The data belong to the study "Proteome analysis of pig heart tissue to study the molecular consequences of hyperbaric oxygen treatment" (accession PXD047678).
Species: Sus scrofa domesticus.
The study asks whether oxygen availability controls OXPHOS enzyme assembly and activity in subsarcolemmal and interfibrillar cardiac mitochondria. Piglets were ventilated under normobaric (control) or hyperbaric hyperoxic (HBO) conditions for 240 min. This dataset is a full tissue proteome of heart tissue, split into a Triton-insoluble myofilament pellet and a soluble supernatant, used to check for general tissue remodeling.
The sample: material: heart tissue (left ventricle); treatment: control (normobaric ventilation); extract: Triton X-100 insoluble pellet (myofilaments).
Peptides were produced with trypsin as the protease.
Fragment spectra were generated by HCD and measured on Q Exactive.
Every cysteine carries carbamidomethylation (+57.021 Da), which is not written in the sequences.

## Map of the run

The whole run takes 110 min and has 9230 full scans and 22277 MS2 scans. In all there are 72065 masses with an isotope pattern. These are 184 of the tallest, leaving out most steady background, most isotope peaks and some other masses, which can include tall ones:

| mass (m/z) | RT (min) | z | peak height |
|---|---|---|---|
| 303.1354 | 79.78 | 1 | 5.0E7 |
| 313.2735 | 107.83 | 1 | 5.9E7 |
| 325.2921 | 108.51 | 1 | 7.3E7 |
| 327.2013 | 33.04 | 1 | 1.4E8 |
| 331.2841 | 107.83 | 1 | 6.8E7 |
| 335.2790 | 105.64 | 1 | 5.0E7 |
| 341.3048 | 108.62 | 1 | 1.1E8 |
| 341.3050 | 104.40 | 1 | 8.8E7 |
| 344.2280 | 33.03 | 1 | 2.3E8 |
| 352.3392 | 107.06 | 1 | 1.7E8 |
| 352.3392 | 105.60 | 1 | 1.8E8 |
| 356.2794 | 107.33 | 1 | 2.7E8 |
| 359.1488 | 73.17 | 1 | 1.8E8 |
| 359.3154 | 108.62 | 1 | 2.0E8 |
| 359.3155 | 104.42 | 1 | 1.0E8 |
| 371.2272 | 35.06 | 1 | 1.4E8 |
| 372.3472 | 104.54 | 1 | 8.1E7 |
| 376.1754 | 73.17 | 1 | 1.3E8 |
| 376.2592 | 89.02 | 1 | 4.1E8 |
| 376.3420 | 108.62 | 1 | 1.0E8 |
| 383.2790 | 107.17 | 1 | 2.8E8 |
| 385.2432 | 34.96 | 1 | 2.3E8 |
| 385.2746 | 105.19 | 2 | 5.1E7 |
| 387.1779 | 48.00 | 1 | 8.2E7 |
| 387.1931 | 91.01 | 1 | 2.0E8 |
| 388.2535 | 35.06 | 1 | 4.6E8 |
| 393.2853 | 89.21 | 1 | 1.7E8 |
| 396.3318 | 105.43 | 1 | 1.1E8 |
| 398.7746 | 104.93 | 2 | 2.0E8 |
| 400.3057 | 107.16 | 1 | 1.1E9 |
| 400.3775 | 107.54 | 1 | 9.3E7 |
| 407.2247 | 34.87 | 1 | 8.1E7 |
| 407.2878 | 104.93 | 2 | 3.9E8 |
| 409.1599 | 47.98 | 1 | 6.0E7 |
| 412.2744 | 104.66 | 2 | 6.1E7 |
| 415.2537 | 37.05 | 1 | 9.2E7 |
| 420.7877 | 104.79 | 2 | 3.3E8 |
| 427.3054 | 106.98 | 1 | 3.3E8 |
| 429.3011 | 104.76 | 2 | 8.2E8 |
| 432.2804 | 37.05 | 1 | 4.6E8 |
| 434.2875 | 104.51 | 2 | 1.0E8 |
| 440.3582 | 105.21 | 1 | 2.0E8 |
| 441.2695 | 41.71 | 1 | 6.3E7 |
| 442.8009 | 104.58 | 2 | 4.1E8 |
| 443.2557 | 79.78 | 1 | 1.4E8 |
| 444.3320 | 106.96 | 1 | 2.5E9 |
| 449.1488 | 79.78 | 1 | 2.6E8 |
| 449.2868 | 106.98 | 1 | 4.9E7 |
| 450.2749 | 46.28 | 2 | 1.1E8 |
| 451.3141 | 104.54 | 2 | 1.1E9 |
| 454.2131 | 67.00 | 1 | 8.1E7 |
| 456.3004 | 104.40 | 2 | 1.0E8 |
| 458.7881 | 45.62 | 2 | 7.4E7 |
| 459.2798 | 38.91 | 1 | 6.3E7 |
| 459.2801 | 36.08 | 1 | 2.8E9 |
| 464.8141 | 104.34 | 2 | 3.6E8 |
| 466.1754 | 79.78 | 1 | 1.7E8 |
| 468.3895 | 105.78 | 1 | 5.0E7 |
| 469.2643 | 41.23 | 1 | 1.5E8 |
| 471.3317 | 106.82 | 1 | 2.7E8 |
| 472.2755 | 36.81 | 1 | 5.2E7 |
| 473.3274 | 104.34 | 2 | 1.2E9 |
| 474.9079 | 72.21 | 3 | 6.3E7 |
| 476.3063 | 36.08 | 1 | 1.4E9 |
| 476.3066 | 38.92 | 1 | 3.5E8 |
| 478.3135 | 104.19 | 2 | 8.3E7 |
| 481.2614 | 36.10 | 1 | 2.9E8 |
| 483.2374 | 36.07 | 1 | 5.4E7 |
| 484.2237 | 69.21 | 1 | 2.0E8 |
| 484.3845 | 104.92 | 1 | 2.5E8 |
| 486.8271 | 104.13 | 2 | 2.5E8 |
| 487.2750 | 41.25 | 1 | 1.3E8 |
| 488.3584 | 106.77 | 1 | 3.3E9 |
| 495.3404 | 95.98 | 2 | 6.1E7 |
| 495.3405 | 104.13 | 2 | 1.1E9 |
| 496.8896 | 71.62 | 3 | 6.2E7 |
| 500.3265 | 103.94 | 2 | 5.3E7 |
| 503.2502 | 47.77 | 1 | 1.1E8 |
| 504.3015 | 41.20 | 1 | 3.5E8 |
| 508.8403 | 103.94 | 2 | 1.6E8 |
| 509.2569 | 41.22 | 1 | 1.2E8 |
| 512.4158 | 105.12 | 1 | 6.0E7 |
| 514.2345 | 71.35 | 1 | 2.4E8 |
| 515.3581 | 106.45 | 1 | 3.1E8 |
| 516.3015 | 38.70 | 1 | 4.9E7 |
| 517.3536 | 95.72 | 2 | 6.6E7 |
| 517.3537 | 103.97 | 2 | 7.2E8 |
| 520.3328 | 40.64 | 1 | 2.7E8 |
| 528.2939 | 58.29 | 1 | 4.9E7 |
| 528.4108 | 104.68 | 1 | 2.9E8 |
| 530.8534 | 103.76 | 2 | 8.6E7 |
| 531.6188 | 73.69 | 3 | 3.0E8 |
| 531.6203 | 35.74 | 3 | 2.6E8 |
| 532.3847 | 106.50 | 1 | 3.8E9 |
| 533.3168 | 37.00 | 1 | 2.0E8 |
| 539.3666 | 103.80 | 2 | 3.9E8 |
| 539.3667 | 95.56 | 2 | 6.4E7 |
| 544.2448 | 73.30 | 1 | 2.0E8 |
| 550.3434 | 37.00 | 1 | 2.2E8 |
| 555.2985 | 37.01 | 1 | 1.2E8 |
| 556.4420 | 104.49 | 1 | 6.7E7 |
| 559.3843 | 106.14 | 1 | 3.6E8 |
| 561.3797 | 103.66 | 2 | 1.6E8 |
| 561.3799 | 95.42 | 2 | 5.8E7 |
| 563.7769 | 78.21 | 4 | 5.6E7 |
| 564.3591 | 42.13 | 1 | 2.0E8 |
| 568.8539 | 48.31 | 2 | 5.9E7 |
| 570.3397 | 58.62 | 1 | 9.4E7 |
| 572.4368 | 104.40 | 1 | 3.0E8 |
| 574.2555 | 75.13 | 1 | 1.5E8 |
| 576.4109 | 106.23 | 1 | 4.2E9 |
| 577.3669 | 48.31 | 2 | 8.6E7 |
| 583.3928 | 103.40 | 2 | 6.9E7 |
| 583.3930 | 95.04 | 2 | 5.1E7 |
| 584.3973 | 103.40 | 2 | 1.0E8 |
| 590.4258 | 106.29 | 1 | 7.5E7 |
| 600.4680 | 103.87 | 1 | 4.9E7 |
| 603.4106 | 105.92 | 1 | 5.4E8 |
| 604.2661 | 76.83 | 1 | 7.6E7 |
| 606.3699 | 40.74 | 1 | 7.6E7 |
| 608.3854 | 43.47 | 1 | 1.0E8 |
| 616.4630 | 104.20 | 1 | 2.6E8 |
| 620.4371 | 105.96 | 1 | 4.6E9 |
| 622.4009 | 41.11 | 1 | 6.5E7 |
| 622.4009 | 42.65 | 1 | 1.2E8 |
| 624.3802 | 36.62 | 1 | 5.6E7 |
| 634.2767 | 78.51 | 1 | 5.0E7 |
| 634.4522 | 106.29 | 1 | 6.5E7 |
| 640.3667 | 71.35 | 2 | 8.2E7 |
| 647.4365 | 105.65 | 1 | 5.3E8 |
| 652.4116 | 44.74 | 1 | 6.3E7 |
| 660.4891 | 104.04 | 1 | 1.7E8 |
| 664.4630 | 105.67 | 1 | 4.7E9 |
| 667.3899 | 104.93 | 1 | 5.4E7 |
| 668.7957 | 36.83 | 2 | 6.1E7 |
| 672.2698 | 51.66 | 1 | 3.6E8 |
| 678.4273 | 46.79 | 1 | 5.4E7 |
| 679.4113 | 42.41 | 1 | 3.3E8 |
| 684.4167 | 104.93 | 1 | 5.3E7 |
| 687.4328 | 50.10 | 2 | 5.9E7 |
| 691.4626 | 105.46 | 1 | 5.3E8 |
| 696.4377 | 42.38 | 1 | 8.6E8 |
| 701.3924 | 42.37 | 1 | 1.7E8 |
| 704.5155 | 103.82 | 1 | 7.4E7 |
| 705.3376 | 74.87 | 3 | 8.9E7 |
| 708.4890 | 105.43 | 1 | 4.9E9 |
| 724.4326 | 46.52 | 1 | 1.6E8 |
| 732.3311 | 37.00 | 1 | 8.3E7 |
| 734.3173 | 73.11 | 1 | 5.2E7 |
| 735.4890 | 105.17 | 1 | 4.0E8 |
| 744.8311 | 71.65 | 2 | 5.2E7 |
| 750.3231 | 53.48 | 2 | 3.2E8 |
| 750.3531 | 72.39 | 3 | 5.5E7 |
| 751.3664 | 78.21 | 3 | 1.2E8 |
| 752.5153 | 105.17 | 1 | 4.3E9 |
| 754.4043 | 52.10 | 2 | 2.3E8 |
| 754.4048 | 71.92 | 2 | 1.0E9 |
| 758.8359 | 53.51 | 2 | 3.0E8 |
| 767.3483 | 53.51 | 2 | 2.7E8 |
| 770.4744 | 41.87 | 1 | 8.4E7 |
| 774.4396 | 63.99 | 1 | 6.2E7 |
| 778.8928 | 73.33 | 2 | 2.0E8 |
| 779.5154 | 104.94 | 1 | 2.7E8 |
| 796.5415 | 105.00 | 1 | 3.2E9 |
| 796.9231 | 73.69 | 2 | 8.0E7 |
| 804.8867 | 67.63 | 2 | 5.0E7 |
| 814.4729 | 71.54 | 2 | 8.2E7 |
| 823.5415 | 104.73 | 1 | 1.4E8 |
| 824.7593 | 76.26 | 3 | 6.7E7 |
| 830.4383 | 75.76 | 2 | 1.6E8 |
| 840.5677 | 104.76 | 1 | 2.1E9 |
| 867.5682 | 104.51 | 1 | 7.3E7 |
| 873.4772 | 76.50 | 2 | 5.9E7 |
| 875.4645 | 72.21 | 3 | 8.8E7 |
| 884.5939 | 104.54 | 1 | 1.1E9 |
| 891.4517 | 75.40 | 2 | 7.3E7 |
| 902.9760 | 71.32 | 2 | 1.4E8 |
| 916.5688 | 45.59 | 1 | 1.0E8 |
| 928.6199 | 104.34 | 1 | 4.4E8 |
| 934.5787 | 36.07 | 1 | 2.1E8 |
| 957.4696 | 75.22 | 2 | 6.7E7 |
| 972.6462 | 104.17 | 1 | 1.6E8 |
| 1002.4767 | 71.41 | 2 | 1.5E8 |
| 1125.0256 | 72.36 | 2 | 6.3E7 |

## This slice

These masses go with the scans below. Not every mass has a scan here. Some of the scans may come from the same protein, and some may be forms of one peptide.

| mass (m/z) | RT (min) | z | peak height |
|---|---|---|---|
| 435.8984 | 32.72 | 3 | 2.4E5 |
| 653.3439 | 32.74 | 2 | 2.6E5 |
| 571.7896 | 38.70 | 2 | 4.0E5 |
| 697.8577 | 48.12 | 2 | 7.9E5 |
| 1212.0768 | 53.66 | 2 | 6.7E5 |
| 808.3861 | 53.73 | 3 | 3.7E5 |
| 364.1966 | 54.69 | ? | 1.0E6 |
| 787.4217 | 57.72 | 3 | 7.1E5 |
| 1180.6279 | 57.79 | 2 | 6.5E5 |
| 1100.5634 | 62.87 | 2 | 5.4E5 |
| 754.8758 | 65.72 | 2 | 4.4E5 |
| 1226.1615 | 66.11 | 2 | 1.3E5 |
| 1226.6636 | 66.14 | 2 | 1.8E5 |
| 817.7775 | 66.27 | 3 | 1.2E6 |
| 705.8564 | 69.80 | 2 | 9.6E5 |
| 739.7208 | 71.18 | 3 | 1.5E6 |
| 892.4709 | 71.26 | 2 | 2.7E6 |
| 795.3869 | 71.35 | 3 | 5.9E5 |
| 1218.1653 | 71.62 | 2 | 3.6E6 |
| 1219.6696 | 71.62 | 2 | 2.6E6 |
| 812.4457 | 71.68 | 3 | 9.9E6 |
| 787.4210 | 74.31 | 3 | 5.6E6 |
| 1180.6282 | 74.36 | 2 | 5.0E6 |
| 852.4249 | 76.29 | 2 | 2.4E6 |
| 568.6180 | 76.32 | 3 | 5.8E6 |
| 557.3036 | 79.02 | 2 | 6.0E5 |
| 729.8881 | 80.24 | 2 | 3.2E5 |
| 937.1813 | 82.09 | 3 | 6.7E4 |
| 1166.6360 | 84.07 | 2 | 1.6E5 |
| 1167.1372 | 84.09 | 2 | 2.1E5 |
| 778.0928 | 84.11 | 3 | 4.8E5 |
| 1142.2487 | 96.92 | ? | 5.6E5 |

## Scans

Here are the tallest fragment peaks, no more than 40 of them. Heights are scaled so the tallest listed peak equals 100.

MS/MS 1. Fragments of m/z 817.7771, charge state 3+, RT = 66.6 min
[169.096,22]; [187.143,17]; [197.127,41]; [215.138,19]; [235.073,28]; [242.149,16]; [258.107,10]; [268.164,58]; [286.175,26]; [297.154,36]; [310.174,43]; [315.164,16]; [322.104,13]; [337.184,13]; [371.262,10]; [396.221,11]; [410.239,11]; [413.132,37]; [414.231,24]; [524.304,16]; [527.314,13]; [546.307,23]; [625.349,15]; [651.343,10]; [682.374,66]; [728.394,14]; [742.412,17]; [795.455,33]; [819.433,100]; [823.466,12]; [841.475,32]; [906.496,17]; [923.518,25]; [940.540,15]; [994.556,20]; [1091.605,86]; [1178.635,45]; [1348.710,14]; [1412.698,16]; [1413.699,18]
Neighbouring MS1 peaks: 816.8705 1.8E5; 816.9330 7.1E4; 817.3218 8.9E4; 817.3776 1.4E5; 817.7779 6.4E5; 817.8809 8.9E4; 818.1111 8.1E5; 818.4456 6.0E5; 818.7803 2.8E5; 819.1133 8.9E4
Best candidate: ITALQSAGVVVSM[+15.9949]SPAQLGTTIYK
Probability correct: 98%
Lower-ranked matches: n/a
Fragment annotation: 1091.605 y10 | 682.374 y6 | 268.164 b3-H2O | 1178.635 y11 | 310.174 y2 | 197.127 b2-H2O | 297.154 int(PAQ) | 795.455 y7 | 841.475 b9 | 235.073 int(SM[+15.9949]) | 286.175 b3 | 923.518 y8 | 414.231 int(TALQ) | 546.307 y10(2+) | 169.096 int(PA) | 994.556 y9 | 215.138 b2 | 1413.699 y13 M+1 | 742.412 b8 | 906.496 y8-NH3 | 187.143 a2 | 242.149 int(LQ) | 315.164 int(SAGV) | 1412.698 y13 | 524.304 y4 | 625.349 y5 | 940.540 b10 | 1348.710 y13-CH4SO | 527.314 b5 | 322.104 int(SM[+15.9949]S) | 823.466 b9-H2O | 410.239 int(PAQL)

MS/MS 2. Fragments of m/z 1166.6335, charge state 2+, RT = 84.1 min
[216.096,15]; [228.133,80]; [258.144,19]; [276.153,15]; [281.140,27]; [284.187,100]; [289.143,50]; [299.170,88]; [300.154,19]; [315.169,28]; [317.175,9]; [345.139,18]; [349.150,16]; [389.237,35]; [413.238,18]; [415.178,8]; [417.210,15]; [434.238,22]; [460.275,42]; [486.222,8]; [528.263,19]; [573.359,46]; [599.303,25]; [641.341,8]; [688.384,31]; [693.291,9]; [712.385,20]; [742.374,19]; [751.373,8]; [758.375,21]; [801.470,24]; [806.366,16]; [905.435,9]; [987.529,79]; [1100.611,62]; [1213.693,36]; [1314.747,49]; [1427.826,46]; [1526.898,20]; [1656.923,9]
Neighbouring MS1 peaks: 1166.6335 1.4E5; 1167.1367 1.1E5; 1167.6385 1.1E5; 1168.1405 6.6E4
Best candidate: LNAYSQEVLTILGEIDLALEK
Probability correct: 99%
Lower-ranked matches: n/a
Fragment annotation: 299.170 b3 | 228.133 b2 | 987.529 y9 | 1100.611 y10 | 1314.747 y12 | 573.359 y5 | 1427.826 y13 | 460.275 y4 | 1213.693 y11 | 389.237 y3 | 688.384 y6 | 801.470 y7 | 1526.898 y14 | 300.154 int(LGE) | 258.144 y2-H2O | 345.139 int(SQE) | 413.238 int(ILGE) | 349.150 int(NAY) | 806.366 b7 | 216.096 int(SQ) | 276.153 y2 | 905.435 b8 | 415.178 int(GEID)

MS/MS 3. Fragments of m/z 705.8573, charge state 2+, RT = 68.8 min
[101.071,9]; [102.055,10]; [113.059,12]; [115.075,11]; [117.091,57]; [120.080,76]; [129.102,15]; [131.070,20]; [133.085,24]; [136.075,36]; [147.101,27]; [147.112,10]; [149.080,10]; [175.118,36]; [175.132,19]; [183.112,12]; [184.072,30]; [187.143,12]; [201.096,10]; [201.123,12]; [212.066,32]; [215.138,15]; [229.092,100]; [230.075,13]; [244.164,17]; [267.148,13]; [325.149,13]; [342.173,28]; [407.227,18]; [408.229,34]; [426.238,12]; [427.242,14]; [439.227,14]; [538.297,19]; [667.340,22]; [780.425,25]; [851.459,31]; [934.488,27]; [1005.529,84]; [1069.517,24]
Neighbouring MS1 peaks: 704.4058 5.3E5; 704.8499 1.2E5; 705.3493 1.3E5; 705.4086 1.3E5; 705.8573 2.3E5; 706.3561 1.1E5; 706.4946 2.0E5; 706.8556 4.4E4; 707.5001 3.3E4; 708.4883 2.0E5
Best candidate: NNIAM[+15.9949]ALEVTYR
Probability correct: 99%
Lower-ranked matches: n/a
Fragment annotation: 229.092 b2 | 1005.529 y9-CH4SO | 175.118 y1 | 136.075 immonium Y | 212.066 b2-NH3 | 851.459 y7 | 342.173 b3 | 780.425 y6 | 1069.517 y9 | 667.340 y5 | 538.297 y4 | 439.227 y3 | 325.149 b3-NH3 | 426.238 y7(2+) | 183.112 int(VT-H2O) | 201.123 int(VT) | 102.055 immonium E | 201.096 a2

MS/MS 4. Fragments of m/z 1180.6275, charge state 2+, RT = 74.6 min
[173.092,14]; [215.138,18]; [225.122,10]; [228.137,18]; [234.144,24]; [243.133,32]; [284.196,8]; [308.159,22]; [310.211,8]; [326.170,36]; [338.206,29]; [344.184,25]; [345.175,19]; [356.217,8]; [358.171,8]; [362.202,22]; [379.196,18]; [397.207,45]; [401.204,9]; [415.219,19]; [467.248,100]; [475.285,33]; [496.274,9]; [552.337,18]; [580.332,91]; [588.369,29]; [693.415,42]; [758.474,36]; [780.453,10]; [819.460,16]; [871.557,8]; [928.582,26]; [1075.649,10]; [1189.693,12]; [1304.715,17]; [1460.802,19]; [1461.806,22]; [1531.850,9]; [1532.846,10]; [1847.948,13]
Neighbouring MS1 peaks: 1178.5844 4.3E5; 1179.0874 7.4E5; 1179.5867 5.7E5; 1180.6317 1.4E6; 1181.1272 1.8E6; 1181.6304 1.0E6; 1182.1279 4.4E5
Best candidate: ELTAVSNNAGVDNFGLGLLLQSK
Probability correct: 99%
Lower-ranked matches: n/a
Fragment annotation: 397.207 b4-H2O | 758.474 y7 | 326.170 b3-H2O | 475.285 y4 | 243.133 b2 | 588.369 y5 | 928.582 y9 | 344.184 b3 | 234.144 y2 | 1461.806 y14 M+1 | 362.202 y3 | 415.219 b4 | 345.175 y3-NH3 | 1460.802 y14 | 215.138 a2 | 1304.715 y12 | 173.092 int(TA) | 1189.693 y11 | 1532.846 y15 M+1 | 1075.649 y10 | 225.122 b2-H2O | 496.274 b5-H2O | 1531.850 y15 | 871.557 y8 | 284.196 int(LGL)

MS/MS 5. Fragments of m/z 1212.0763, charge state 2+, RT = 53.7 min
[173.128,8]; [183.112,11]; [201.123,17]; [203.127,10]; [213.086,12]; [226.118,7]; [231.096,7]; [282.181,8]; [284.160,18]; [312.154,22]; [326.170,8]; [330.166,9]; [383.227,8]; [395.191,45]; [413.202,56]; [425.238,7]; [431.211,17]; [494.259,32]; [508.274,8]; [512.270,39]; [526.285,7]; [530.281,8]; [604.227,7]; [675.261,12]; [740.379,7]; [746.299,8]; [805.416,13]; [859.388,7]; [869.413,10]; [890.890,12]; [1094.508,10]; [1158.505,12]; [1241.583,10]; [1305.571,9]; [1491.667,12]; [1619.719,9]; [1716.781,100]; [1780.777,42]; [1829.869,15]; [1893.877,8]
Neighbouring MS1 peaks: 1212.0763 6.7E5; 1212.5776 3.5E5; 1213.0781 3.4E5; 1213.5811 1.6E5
Best candidate: ETVTVLPGASYFSSDESFAM[+15.9949]IR
Probability correct: 90%
Lower-ranked matches: n/a
Fragment annotation: 1716.781 y16-CH4SO | 413.202 b4-H2O | 1780.777 y16 | 512.270 b5-H2O | 312.154 b3-H2O | 201.123 int(TV) | 431.211 b4 | 1829.869 y17-CH4SO | 805.416 y7-CH4SO | 1491.667 y13-CH4SO | 890.890 y16(2+) | 1158.505 y10 | 213.086 b2-H2O | 183.112 int(TV-H2O) | 869.413 y7 | 1094.508 y10-CH4SO | 330.166 b3 | 1619.719 y15-CH4SO | 1305.571 y11 | 1893.877 y17 | 173.128 int(TV-CO) | 530.281 b5 | 740.379 y6 | 231.096 b2 | 226.118 int(PGA)

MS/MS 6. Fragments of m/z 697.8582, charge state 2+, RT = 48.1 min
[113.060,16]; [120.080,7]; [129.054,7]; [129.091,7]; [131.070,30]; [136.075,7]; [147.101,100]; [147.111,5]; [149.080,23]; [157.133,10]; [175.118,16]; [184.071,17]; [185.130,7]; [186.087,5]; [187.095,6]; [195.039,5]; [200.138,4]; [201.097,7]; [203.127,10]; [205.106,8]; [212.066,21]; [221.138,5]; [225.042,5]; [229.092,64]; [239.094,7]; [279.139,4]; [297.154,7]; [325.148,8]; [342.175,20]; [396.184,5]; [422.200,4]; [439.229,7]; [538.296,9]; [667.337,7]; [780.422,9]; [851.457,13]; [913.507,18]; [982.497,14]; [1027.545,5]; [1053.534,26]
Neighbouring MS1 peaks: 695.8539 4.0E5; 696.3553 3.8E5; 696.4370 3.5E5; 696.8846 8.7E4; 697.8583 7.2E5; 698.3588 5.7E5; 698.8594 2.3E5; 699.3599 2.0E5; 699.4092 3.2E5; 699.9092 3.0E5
Against scan 3, this peptide measures about 16.00 Da lighter. Recurring here: that scan's b2, b3, y1, y3, y4, y5, y6 and y7. Shifted by that mass: scan 3's y9 to 1053.534.
Best candidate: NNIAMALEVTYR
Probability correct: 99%
Lower-ranked matches: n/a
Fragment annotation: 229.092 b2 | 1053.534 y9 | 212.066 b2-NH3 | 342.175 b3 | 175.118 y1 | 982.497 y8 | 851.457 y7 | 780.422 y6 | 538.296 y4 | 325.148 b3-NH3 | 136.075 immonium Y | 201.097 a2 | 439.229 y3 | 667.337 y5 | 396.184 b4-NH3 | 422.200 y3-NH3

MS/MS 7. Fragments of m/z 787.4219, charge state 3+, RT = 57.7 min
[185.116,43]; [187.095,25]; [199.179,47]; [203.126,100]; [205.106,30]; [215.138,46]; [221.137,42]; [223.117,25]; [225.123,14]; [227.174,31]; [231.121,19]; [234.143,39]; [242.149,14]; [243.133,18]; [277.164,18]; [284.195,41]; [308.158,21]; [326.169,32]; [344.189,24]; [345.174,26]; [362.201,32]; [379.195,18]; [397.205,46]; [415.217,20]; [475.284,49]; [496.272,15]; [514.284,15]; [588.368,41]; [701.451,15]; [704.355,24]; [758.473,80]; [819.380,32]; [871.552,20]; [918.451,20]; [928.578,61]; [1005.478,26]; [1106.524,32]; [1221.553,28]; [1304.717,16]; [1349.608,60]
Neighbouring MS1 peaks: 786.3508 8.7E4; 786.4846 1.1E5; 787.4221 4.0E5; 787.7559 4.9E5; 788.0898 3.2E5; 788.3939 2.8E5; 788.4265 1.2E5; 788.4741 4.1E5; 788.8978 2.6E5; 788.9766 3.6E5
Same neutral mass as scan 4, at another charge, but 17 min earlier. The peaks in common include that scan's y2, y3, y4, y5, y7, y8, y9 and y12.
Best candidate: ELTAVSNNAGVDNFGLGLLLQSK
Probability correct: 99%
Lower-ranked matches: n/a
Fragment annotation: 758.473 y7 | 928.578 y9 | 475.284 y4 | 199.179 int(LL-CO) | 215.138 a2 | 397.205 b4-H2O | 284.195 int(LGL) | 588.368 y5 | 234.143 y2 | 326.169 b3-H2O | 362.201 y3 | 227.174 int(LL) | 345.174 y3-NH3 | 344.189 y3-H2O | 415.217 b4 | 871.552 y8 | 243.133 b2 | 1304.717 y12 | 701.451 y6 | 514.284 b5 | 496.272 b5-H2O | 225.123 b2-H2O | 242.149 int(LQ)

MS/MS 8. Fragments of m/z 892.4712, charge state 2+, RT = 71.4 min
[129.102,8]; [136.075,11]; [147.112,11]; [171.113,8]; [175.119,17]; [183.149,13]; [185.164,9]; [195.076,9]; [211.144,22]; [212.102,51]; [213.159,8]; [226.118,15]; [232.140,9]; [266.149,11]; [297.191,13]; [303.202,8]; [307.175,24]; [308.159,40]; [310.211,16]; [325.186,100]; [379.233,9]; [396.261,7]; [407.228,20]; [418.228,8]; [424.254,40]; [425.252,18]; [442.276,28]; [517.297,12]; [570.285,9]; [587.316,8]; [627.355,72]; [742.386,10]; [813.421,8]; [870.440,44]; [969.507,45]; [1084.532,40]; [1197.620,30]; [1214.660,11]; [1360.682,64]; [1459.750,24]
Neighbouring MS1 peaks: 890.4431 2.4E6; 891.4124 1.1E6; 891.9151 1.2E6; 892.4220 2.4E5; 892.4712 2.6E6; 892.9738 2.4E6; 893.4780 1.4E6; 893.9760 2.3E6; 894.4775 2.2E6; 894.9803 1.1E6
Best candidate: NPLVYLDVGADGQPLGR
Probability correct: 99%
Lower-ranked matches: n/a
Fragment annotation: 325.186 b3 | 627.355 y6 | 1360.682 y13 | 212.102 b2 | 969.507 y10 | 870.440 y9 | 308.159 b3-NH3 | 424.254 b4 | 1084.532 y11 | 1197.620 y12 | 442.276 y4 | 1459.750 y14 | 307.175 b3-H2O | 211.144 int(PL) | 407.228 b4-NH3 | 425.252 y4-NH3 | 175.119 y1 | 310.211 int(PLV) | 226.118 int(QP) | 297.191 a3 | 183.149 int(PL-CO) | 136.075 immonium Y | 742.386 y7 | 185.164 int(LV-CO) | 195.076 b2-NH3 | 232.140 y2 | 570.285 b5-NH3 | 213.159 int(LV) | 171.113 int(LG) | 813.421 y8 | 587.316 b5 | 396.261 a4

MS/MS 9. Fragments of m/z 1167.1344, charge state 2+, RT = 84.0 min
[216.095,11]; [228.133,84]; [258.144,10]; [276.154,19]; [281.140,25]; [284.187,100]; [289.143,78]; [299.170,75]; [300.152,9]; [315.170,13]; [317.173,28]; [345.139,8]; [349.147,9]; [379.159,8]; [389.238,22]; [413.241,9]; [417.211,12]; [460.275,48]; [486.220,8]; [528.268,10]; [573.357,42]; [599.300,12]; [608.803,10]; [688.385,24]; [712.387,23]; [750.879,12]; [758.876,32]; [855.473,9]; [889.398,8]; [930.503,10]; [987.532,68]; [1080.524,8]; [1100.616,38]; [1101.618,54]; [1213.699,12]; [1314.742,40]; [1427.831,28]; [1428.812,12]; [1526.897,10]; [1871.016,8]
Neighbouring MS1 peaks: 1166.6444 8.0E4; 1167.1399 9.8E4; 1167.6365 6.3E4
Best candidate: LNAYSQEVLTILGEIDLALEK selected as M+1
Probability correct: 95%
Lower-ranked matches: n/a
Fragment annotation: 228.133 b2 | 299.170 b3 | 987.532 y9 | 1101.618 y10 M+1 | 460.275 y4 | 573.357 y5 | 1314.742 y12 | 1100.616 y10 | 1427.831 y13 | 688.385 y6 | 389.238 y3 | 276.154 y2 | 1213.699 y11 | 216.095 int(SQ) | 1526.897 y14 | 258.144 y2-H2O | 930.503 y8 | 413.241 int(ILGE) | 349.147 int(NAY) | 300.152 int(LGE) | 1871.016 y17 | 345.139 int(SQE) | 379.159 int(YSQ)

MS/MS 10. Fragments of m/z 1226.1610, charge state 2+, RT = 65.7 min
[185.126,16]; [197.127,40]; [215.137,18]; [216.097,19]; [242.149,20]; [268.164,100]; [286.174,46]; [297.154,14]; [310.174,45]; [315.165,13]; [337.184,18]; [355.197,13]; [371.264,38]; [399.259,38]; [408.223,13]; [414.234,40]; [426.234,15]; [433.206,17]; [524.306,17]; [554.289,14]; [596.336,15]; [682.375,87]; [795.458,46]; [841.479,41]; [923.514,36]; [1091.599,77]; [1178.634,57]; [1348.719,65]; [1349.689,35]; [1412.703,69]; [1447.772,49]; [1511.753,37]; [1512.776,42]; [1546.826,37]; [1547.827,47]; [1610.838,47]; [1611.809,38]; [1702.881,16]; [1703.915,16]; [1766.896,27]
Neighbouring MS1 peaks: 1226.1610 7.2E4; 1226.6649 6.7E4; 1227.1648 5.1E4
The same neutral mass as scan 1, in a different charge state. The peaks in common include that scan's y2, y4, y6, y7, y8, y10, y11 and y13.
Best candidate: ITALQSAGVVVSM[+15.9949]SPAQLGTTIYK
Probability correct: 99%
Lower-ranked matches: n/a
Fragment annotation: 268.164 b3-H2O | 682.375 y6 | 1091.599 y10 | 1412.703 y13 | 1178.634 y11 | 1447.772 y14-CH4SO | 1610.838 y15 | 286.174 b3 | 795.458 y7 | 310.174 y2 | 841.479 b9 | 197.127 b2-H2O | 414.234 int(TALQ) | 371.264 a4 | 399.259 b4 | 923.514 y8 | 242.149 int(LQ) | 216.097 int(QS) | 215.137 b2 | 433.206 int(VVSM[+15.9949]) | 524.306 y4 | 185.126 int(AL) | 596.336 b6-H2O | 297.154 int(PAQ) | 315.165 int(SAGV)

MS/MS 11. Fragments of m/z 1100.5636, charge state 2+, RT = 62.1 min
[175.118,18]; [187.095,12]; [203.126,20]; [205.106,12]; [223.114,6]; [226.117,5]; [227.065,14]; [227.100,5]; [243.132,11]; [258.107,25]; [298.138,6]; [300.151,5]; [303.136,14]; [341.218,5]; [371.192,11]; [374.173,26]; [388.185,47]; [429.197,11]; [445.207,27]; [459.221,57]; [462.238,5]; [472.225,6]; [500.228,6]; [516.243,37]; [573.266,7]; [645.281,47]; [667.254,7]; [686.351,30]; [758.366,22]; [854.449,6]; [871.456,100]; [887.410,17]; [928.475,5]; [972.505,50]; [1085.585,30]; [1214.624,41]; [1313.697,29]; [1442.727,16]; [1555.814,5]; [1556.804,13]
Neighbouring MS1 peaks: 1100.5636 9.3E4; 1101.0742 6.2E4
Best candidate: [-17.0265]-QYLAGELEVELTPQGTLAER
Probability correct: 99%
Lower-ranked matches: n/a
Fragment annotation: 871.456 y8 | 459.221 b4 | 972.505 y9 | 645.281 b6 | 388.185 b3 | 1214.624 y11 | 516.243 b5 | 1085.585 y10 | 1313.697 y12 | 258.107 int(AGE) | 758.366 b7 | 175.118 y1 | 887.410 b8 | 1442.727 y13 | 371.192 int(LAGE) | 243.132 int(EL) | 429.197 int(GELE) | 1555.814 y14 | 300.151 int(GEL) | 226.117 int(PQ)

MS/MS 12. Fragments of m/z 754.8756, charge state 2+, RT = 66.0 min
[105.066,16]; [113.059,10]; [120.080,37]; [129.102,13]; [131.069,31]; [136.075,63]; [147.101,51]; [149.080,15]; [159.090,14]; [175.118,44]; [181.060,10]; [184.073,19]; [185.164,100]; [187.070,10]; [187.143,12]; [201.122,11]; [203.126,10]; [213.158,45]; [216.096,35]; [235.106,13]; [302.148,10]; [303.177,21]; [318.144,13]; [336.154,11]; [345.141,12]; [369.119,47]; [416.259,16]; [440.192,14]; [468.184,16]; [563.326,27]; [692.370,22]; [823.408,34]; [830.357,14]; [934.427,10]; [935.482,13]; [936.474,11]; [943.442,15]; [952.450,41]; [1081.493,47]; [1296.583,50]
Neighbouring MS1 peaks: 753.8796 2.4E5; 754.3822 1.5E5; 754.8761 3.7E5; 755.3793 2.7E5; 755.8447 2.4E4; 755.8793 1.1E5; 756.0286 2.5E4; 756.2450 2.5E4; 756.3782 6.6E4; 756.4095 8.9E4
Best candidate: LVSQEEMEFIQR
Probability correct: 99%
Lower-ranked matches: n/a
Fragment annotation: 185.164 a2 | 1296.583 y10 | 1081.493 y8 | 213.158 b2 | 175.118 y1 | 952.450 y7 | 120.080 immonium F | 216.096 int(SQ) | 823.408 y6 | 563.326 y4 | 692.370 y5 | 303.177 y2 | 416.259 y3 | 345.141 int(SQE)

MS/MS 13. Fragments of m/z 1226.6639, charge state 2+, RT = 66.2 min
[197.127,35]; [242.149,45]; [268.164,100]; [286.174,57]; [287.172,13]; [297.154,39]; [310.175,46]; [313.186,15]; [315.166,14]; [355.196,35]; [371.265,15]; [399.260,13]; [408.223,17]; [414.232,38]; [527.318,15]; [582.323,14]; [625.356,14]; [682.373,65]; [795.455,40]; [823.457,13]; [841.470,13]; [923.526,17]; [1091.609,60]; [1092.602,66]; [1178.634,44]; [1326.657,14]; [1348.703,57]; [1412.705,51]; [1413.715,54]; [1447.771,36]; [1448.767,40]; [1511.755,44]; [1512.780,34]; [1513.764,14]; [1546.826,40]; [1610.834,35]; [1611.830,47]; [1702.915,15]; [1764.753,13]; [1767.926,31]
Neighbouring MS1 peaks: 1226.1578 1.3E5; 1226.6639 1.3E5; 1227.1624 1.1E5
Best candidate: ITALQSAGVVVSM[+15.9949]SPAQLGTTIYK selected as M+1
Probability correct: 99%
Lower-ranked matches: n/a
Fragment annotation: 268.164 b3-H2O | 682.373 y6 | 1091.609 y10 | 286.174 b3 | 1348.703 y13-CH4SO | 1413.715 y13 M+1 | 1412.705 y13 | 1611.830 y15 M+1 | 310.175 y2 | 242.149 int(LQ) | 1178.634 y11 | 1511.755 y14 | 1448.767 y14-CH4SO M+1 | 795.455 y7 | 297.154 int(PAQ) | 414.232 int(TALQ) | 1447.771 y14-CH4SO | 197.127 b2-H2O | 1610.834 y15 | 923.526 y8 | 313.186 int(ALQ) | 527.318 b5 | 371.265 a4 | 315.166 int(SAGV) | 625.356 y5 | 399.260 b4 | 823.457 b9-H2O | 841.470 b9

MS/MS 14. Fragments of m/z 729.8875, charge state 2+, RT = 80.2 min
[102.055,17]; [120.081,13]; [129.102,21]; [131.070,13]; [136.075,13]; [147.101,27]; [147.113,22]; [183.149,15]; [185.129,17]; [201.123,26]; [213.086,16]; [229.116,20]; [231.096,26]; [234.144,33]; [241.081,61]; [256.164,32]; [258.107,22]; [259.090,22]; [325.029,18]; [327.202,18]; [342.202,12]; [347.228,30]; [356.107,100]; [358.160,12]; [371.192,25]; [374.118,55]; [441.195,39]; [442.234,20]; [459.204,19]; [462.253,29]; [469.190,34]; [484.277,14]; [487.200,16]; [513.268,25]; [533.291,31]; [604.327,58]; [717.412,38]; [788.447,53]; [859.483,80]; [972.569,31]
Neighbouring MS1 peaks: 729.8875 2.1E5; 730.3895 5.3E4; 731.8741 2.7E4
Best candidate: EEDLLAAIAADLSK
Probability correct: 99%
Lower-ranked matches: n/a
Fragment annotation: 356.107 b3-H2O | 859.483 y9 | 241.081 b2-H2O | 604.327 y6 | 374.118 b3 | 788.447 y8 | 717.412 y7 | 469.190 b4-H2O | 234.144 y2 | 256.164 int(LAA) | 972.569 y10 | 533.291 y5 | 347.228 y3 | 462.253 y4 | 201.123 int(LS) | 231.096 a2 | 371.192 int(IAAD) | 258.107 int(AAD) | 259.090 b2 | 147.113 y1 | 129.102 y1-H2O | 229.116 int(DL) | 459.204 a4 | 327.202 int(AAIA) | 102.055 a1 | 185.129 int(LA) | 487.200 b4 | 358.160 int(EDL) | 342.202 int(DLL)

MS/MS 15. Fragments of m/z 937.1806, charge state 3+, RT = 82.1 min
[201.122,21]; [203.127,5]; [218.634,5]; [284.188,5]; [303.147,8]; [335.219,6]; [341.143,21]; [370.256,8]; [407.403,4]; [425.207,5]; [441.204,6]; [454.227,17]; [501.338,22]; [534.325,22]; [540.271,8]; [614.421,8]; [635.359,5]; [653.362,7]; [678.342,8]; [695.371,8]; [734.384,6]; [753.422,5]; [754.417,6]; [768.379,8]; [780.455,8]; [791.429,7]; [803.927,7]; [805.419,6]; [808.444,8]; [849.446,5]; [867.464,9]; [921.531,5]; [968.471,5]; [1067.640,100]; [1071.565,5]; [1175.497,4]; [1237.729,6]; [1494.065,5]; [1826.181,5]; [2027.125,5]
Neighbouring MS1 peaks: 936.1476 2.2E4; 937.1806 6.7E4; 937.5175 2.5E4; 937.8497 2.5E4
Best candidate: DIPNGATVLVGGFGLCGIPENLIGALLK selected as M+1
Probability correct: 45%
Lower-ranked matches: DIPN[+0.9840]GATVLVGGFGLCGIPENLIGALLK [10%]
The extra dalton could be deamidation or an isotope peak.
Fragment annotation, taking the likeliest candidate: 1067.640 y10 | 534.325 y10(2+) | 501.338 y5 | 341.143 int(PEN) | 201.122 a2 | 454.227 int(IPEN) | 540.271 int(PNGATV) | 614.421 y6 | 768.379 b8 | 441.204 int(PNGAT)

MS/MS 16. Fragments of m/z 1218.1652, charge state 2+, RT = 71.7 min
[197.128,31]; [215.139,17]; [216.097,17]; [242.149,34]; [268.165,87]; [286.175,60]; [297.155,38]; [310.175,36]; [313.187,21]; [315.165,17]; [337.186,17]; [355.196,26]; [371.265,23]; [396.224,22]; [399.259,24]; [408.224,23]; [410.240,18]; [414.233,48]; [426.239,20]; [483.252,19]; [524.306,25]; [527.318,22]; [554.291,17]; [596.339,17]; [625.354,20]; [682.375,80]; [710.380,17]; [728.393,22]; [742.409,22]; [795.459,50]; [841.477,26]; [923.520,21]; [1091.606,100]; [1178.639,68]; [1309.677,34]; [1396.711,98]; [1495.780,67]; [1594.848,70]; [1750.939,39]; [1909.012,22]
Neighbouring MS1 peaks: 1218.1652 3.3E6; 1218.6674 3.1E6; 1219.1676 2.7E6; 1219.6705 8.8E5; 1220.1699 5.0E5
Against scan 10, the neutral mass is about 15.99 Da lighter. Recurring here: scan 10's b9, y2, y4, y6, y7, y8, y10 and y11. Shifted by that mass: that scan's y13 to 1396.711, y15 to 1594.848.
Best candidate: ITALQSAGVVVSMSPAQLGTTIYK
Probability correct: 99%
Lower-ranked matches: n/a
Fragment annotation: 1091.606 y10 | 1396.711 y13 | 268.165 b3-H2O | 682.375 y6 | 1594.848 y15 | 1178.639 y11 | 1495.780 y14 | 286.175 b3 | 795.459 y7 | 414.233 int(TALQ) | 1750.939 y17 | 297.155 int(PAQ) | 310.175 y2 | 1309.677 y12 | 242.149 int(LQ) | 197.128 b2-H2O | 841.477 b9 | 524.306 y4 | 399.259 b4 | 371.265 a4 | 527.318 b5 | 742.409 b8 | 1909.012 y19 | 923.520 y8 | 313.187 int(ALQ) | 625.354 y5 | 410.240 int(PAQL) | 216.097 int(QS) | 315.165 int(SAGV) | 596.339 b6-H2O | 215.139 b2

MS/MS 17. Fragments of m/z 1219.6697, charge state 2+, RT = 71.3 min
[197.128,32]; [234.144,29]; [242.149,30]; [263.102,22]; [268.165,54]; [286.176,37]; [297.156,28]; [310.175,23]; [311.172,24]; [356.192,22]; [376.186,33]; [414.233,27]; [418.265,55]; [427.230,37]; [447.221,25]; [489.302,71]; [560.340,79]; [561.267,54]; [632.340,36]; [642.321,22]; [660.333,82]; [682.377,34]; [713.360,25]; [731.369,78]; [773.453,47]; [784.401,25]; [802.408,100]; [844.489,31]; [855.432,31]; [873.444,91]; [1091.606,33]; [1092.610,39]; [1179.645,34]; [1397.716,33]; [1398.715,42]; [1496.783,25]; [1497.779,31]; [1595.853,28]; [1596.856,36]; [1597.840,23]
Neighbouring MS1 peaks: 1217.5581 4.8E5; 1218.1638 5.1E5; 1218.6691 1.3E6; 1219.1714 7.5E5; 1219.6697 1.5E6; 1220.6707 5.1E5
Best candidate: ITALQSAGVVVSMSPAQ[+0.9840]LGTTIYK selected as M+2
Probability correct: 70%
Lower-ranked matches: n/a
Fragment annotation: 268.165 b3-H2O | 1398.715 y13 M+1 | 1092.610 y10 | 286.176 b3 | 1596.856 y15 M+1 | 1179.645 y11 | 682.377 y6 | 1397.716 y13 | 197.128 b2-H2O | 1497.779 y14 M+1 | 1595.853 y15 | 1496.783 y14 | 310.175 y2

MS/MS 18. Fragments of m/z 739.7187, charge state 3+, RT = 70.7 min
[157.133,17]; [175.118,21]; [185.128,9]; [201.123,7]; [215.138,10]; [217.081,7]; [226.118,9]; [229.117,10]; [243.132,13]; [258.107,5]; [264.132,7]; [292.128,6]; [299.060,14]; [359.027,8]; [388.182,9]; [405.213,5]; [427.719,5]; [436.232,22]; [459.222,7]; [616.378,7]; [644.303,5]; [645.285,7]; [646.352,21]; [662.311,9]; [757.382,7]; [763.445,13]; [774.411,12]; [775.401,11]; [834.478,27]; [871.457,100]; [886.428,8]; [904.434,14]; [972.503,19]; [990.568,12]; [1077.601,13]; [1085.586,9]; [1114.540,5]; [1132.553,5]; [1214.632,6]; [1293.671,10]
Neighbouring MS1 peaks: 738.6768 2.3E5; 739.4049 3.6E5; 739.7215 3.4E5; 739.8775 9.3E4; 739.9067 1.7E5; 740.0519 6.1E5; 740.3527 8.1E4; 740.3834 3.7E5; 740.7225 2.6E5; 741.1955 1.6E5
Against scan 11, this peptide measures about 17.02 Da heavier. Shared peaks include that scan's y1, y8, y9, y10 and y11. Moved by the same mass: that scan's b3 to 405.213, b6 to 662.311, b7 to 775.401, b8 to 904.434.
Best candidate: QYLAGELEVELTPQGTLAER
Probability correct: 99%
Lower-ranked matches: n/a
Fragment annotation: 871.457 y8 | 436.232 y8(2+) | 646.352 y6 | 175.118 y1 | 972.503 y9 | 157.133 int(LA-CO) | 904.434 b8 | 243.132 int(EL) | 774.411 y7 | 775.401 b7 | 229.117 int(EV) | 215.138 int(LT) | 226.118 int(PQ) | 1085.586 y10 | 185.128 int(LA) | 388.182 b3-NH3 | 662.311 b6 | 886.428 b8-H2O | 757.382 b7-H2O | 645.285 b6-NH3 | 459.222 b4-NH3 | 201.123 int(EV-CO) | 264.132 a2 | 1214.632 y11 | 292.128 b2 | 644.303 b6-H2O | 1114.540 b10-H2O | 1132.553 b10 | 405.213 b3 | 258.107 int(AGE) | 427.719 y8-NH3(2+)

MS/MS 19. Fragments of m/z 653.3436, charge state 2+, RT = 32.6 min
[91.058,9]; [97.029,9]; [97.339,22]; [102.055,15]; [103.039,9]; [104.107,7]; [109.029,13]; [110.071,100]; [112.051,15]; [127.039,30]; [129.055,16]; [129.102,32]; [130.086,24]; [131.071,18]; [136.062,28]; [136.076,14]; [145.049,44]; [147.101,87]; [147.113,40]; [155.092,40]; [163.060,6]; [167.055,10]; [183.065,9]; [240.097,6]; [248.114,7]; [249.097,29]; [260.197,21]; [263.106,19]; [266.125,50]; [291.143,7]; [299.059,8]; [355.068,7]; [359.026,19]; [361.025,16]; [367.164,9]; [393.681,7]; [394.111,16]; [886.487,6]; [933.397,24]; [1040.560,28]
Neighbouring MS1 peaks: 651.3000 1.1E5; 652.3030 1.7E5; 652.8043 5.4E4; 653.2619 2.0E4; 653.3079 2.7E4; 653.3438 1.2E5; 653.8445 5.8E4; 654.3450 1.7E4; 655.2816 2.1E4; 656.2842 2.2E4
Best candidate: HQGPPDTAEIIK
Probability correct: 99%
Lower-ranked matches: n/a
Fragment annotation: 110.071 immonium H | 266.125 b2 | 147.113 y1 | 129.102 y1-H2O | 249.097 b2-NH3 | 1040.560 y10 | 130.086 y1-NH3 | 933.397 b9 | 260.197 y2 | 102.055 immonium E | 367.164 b7(2+) | 248.114 b2-H2O | 393.681 b8-H2O(2+) | 886.487 y8

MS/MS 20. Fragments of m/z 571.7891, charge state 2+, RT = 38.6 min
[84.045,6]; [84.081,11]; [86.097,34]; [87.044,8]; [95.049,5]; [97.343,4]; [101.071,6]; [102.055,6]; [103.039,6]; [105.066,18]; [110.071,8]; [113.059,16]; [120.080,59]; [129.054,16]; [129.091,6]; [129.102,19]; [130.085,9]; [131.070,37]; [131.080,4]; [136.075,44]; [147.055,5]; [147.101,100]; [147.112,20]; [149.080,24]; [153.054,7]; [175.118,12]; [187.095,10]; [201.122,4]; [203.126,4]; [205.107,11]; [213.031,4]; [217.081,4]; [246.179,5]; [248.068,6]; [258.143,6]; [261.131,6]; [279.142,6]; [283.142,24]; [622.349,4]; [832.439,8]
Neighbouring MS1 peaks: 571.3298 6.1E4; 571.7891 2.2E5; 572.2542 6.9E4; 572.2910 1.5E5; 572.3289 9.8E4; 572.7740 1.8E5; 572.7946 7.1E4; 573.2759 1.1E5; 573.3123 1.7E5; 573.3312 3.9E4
Best candidate: FYTDAVEAVK
Probability correct: 90%
Lower-ranked matches: n/a
Fragment annotation: 120.080 immonium F | 136.075 immonium Y | 283.142 a2 | 147.112 y1 | 129.102 y1-H2O | 84.081 immonium K-NH3 | 130.085 y1-NH3 | 832.439 y8 | 84.045 immonium E-H2O | 102.055 immonium E | 246.179 y2

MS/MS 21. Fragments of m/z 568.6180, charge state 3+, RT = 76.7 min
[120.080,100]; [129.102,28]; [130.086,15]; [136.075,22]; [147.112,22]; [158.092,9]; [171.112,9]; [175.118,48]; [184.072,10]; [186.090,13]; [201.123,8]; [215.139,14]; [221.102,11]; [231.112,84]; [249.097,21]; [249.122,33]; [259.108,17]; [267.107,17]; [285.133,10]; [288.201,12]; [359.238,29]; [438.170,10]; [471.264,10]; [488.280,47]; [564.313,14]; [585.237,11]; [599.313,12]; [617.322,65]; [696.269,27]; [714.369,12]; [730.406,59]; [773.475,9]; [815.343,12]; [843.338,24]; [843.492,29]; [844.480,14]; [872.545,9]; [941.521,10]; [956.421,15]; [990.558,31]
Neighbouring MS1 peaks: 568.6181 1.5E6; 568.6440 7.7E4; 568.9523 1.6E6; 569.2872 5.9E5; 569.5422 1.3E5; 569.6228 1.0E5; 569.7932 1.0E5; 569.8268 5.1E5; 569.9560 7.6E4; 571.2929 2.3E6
Best candidate: EFN[+0.9840]GQHFILEEAIR
Probability correct: 85%
Lower-ranked matches: EFNGQ[+0.9840]HFILEEAIR [5%]
Fragment annotation, taking the likeliest candidate: 120.080 immonium F | 617.322 y5 | 730.406 y6 | 175.118 y1 | 488.280 y4 | 249.122 a2 | 990.558 y8 | 843.492 y7 | 359.238 y3 | 696.269 b6-H2O | 843.338 b7-H2O | 259.108 b2-H2O | 956.421 b8-H2O | 564.313 y9(2+) | 288.201 y2 | 714.369 y12(2+) | 599.313 y5-H2O | 285.133 int(HF) | 438.170 int(N[+0.9840]GQH) | 158.092 y1-NH3

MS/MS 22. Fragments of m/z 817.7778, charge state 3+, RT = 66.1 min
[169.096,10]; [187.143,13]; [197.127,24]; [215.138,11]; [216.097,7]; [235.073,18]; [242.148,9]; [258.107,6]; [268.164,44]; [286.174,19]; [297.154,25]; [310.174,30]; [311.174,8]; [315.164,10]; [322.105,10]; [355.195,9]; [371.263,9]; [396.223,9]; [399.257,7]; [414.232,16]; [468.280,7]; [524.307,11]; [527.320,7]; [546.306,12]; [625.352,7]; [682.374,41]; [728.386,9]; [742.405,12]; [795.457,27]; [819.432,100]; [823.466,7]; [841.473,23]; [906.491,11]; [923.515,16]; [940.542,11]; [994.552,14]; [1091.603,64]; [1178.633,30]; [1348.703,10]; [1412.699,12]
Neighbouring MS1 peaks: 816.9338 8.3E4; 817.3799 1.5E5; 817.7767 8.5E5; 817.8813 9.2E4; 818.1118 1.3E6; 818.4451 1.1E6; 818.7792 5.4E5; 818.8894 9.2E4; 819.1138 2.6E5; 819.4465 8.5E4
The same precursor as scan 1. The peaks in common include scan 1's y6, y7, y8, y9, y10, y10(2+), y11 and y13.
Best candidate: ITALQSAGVVVSM[+15.9949]SPAQLGTTIYK
Probability correct: 99%
Lower-ranked matches: n/a
Fragment annotation: 1091.603 y10 | 268.164 b3-H2O | 682.374 y6 | 1178.633 y11 | 310.174 y2 | 795.457 y7 | 297.154 int(PAQ) | 197.127 b2-H2O | 841.473 b9 | 286.174 b3 | 235.073 int(SM[+15.9949]) | 414.232 int(TALQ) | 923.515 y8 | 994.552 y9 | 187.143 a2 | 546.306 y10(2+) | 742.405 b8 | 1412.699 y13 | 906.491 y8-NH3 | 940.542 b10 | 524.307 y4 | 215.138 b2 | 1348.703 y13-CH4SO | 315.164 int(SAGV) | 169.096 int(PA) | 322.105 int(SM[+15.9949]S) | 371.263 a4 | 242.148 int(LQ) | 823.466 b9-H2O | 399.257 b4 | 527.320 b5 | 216.097 int(QS) | 625.352 y5

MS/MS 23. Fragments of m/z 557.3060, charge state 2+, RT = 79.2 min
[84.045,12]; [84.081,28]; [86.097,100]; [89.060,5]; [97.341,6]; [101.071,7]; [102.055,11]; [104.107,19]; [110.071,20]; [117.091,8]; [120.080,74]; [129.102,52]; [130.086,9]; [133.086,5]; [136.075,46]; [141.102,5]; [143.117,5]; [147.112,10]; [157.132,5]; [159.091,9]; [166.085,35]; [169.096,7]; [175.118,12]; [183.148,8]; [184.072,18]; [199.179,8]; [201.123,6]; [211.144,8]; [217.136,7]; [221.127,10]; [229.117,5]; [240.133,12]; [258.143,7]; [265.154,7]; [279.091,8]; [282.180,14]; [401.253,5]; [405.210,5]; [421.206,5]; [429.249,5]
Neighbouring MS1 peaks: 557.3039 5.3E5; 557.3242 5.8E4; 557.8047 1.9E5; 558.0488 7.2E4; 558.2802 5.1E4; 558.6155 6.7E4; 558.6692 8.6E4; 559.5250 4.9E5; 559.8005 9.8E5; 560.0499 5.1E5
Best candidate: none found

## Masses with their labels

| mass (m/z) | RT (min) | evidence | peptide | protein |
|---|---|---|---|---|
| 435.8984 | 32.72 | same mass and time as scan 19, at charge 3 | HQGPPDTAEIIK | KGD4 |
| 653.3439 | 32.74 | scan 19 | HQGPPDTAEIIK | KGD4 |
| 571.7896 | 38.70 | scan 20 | FYTDAVEAVK | OXCT1 |
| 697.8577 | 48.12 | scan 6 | NNIAMALEVTYR | ATP synthase subunit b (A0A4X1TA12) |
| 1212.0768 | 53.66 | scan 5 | ETVTVLPGASYFSSDESFAM[+15.9949]IR | OXCT1 |
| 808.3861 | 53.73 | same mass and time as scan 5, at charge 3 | ETVTVLPGASYFSSDESFAM[+15.9949]IR | OXCT1 |
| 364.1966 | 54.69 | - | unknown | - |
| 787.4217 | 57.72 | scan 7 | ELTAVSNNAGVDNFGLGLLLQSK | OXCT1 |
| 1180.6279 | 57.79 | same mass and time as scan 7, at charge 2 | ELTAVSNNAGVDNFGLGLLLQSK | OXCT1 |
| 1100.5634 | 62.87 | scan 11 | [-17.0265]-QYLAGELEVELTPQGTLAER | OXCT1 |
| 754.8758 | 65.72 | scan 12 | LVSQEEMEFIQR | KGD4 |
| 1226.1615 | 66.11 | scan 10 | ITALQSAGVVVSM[+15.9949]SPAQLGTTIYK | SUCLG1 |
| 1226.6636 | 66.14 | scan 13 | ITALQSAGVVVSM[+15.9949]SPAQLGTTIYK selected as M+1 | SUCLG1 |
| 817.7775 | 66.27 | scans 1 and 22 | ITALQSAGVVVSM[+15.9949]SPAQLGTTIYK | SUCLG1 |
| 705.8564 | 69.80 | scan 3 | NNIAM[+15.9949]ALEVTYR | ATP synthase subunit b (A0A4X1TA12) |
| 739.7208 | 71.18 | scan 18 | QYLAGELEVELTPQGTLAER | OXCT1 |
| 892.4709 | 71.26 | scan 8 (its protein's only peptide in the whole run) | NPLVYLDVGADGQPLGR | PPIF (rests on one peptide) |
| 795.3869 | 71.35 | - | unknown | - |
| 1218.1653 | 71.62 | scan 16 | ITALQSAGVVVSMSPAQLGTTIYK | SUCLG1 |
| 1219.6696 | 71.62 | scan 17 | ITALQSAGVVVSMSPAQ[+0.9840]LGTTIYK selected as M+2 (uncertain) | SUCLG1, if the peptide is right |
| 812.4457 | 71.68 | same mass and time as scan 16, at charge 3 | ITALQSAGVVVSMSPAQLGTTIYK | SUCLG1 |
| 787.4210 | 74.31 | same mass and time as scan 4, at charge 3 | ELTAVSNNAGVDNFGLGLLLQSK | OXCT1 |
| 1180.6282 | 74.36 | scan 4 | ELTAVSNNAGVDNFGLGLLLQSK | OXCT1 |
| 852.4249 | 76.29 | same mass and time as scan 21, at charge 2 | EFN[+0.9840]GQHFILEEAIR | OXCT1 |
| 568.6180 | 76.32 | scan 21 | EFN[+0.9840]GQHFILEEAIR | OXCT1 |
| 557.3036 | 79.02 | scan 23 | unknown | - |
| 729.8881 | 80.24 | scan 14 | EEDLLAAIAADLSK | Aldehyde dehydrogenase family 3 member A2 (A0A8D1HL72) |
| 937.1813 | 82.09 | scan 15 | DIPNGATVLVGGFGLCGIPENLIGALLK selected as M+1 (only a guess) | OXCT1, if the peptide is right |
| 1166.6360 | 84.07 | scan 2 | LNAYSQEVLTILGEIDLALEK | Aldehyde dehydrogenase family 3 member A2 (A0A8D1HL72) |
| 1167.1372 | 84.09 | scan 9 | LNAYSQEVLTILGEIDLALEK selected as M+1 | Aldehyde dehydrogenase family 3 member A2 (A0A8D1HL72) |
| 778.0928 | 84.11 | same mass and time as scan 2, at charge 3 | LNAYSQEVLTILGEIDLALEK | Aldehyde dehydrogenase family 3 member A2 (A0A8D1HL72) |
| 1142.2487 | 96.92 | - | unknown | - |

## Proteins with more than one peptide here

- Scans 2, 9 and 14: 2 peptides of Aldehyde dehydrogenase family 3 member A2 (A0A8D1HL72). These scans cover residues 115-128 and 131-151 of its 578 residues.
- Scans 4, 5, 7, 11, 18, 20 and 21: 5 peptides of Succinyl-CoA:3-ketoacid coenzyme A transferase 1, mitochondrial (OXCT1, Q29551). These scans cover residues 42-51, 84-106, 125-144, 191-204 and 369-390 of its 520 residues. Scan 15 may belong here too.
- Scans 12 and 19: 2 peptides of Alpha-ketoglutarate dehydrogenase subunit 4 (KGD4, A0A8D1HL38). These scans cover residues 113-124 and 134-145 of its 149 residues.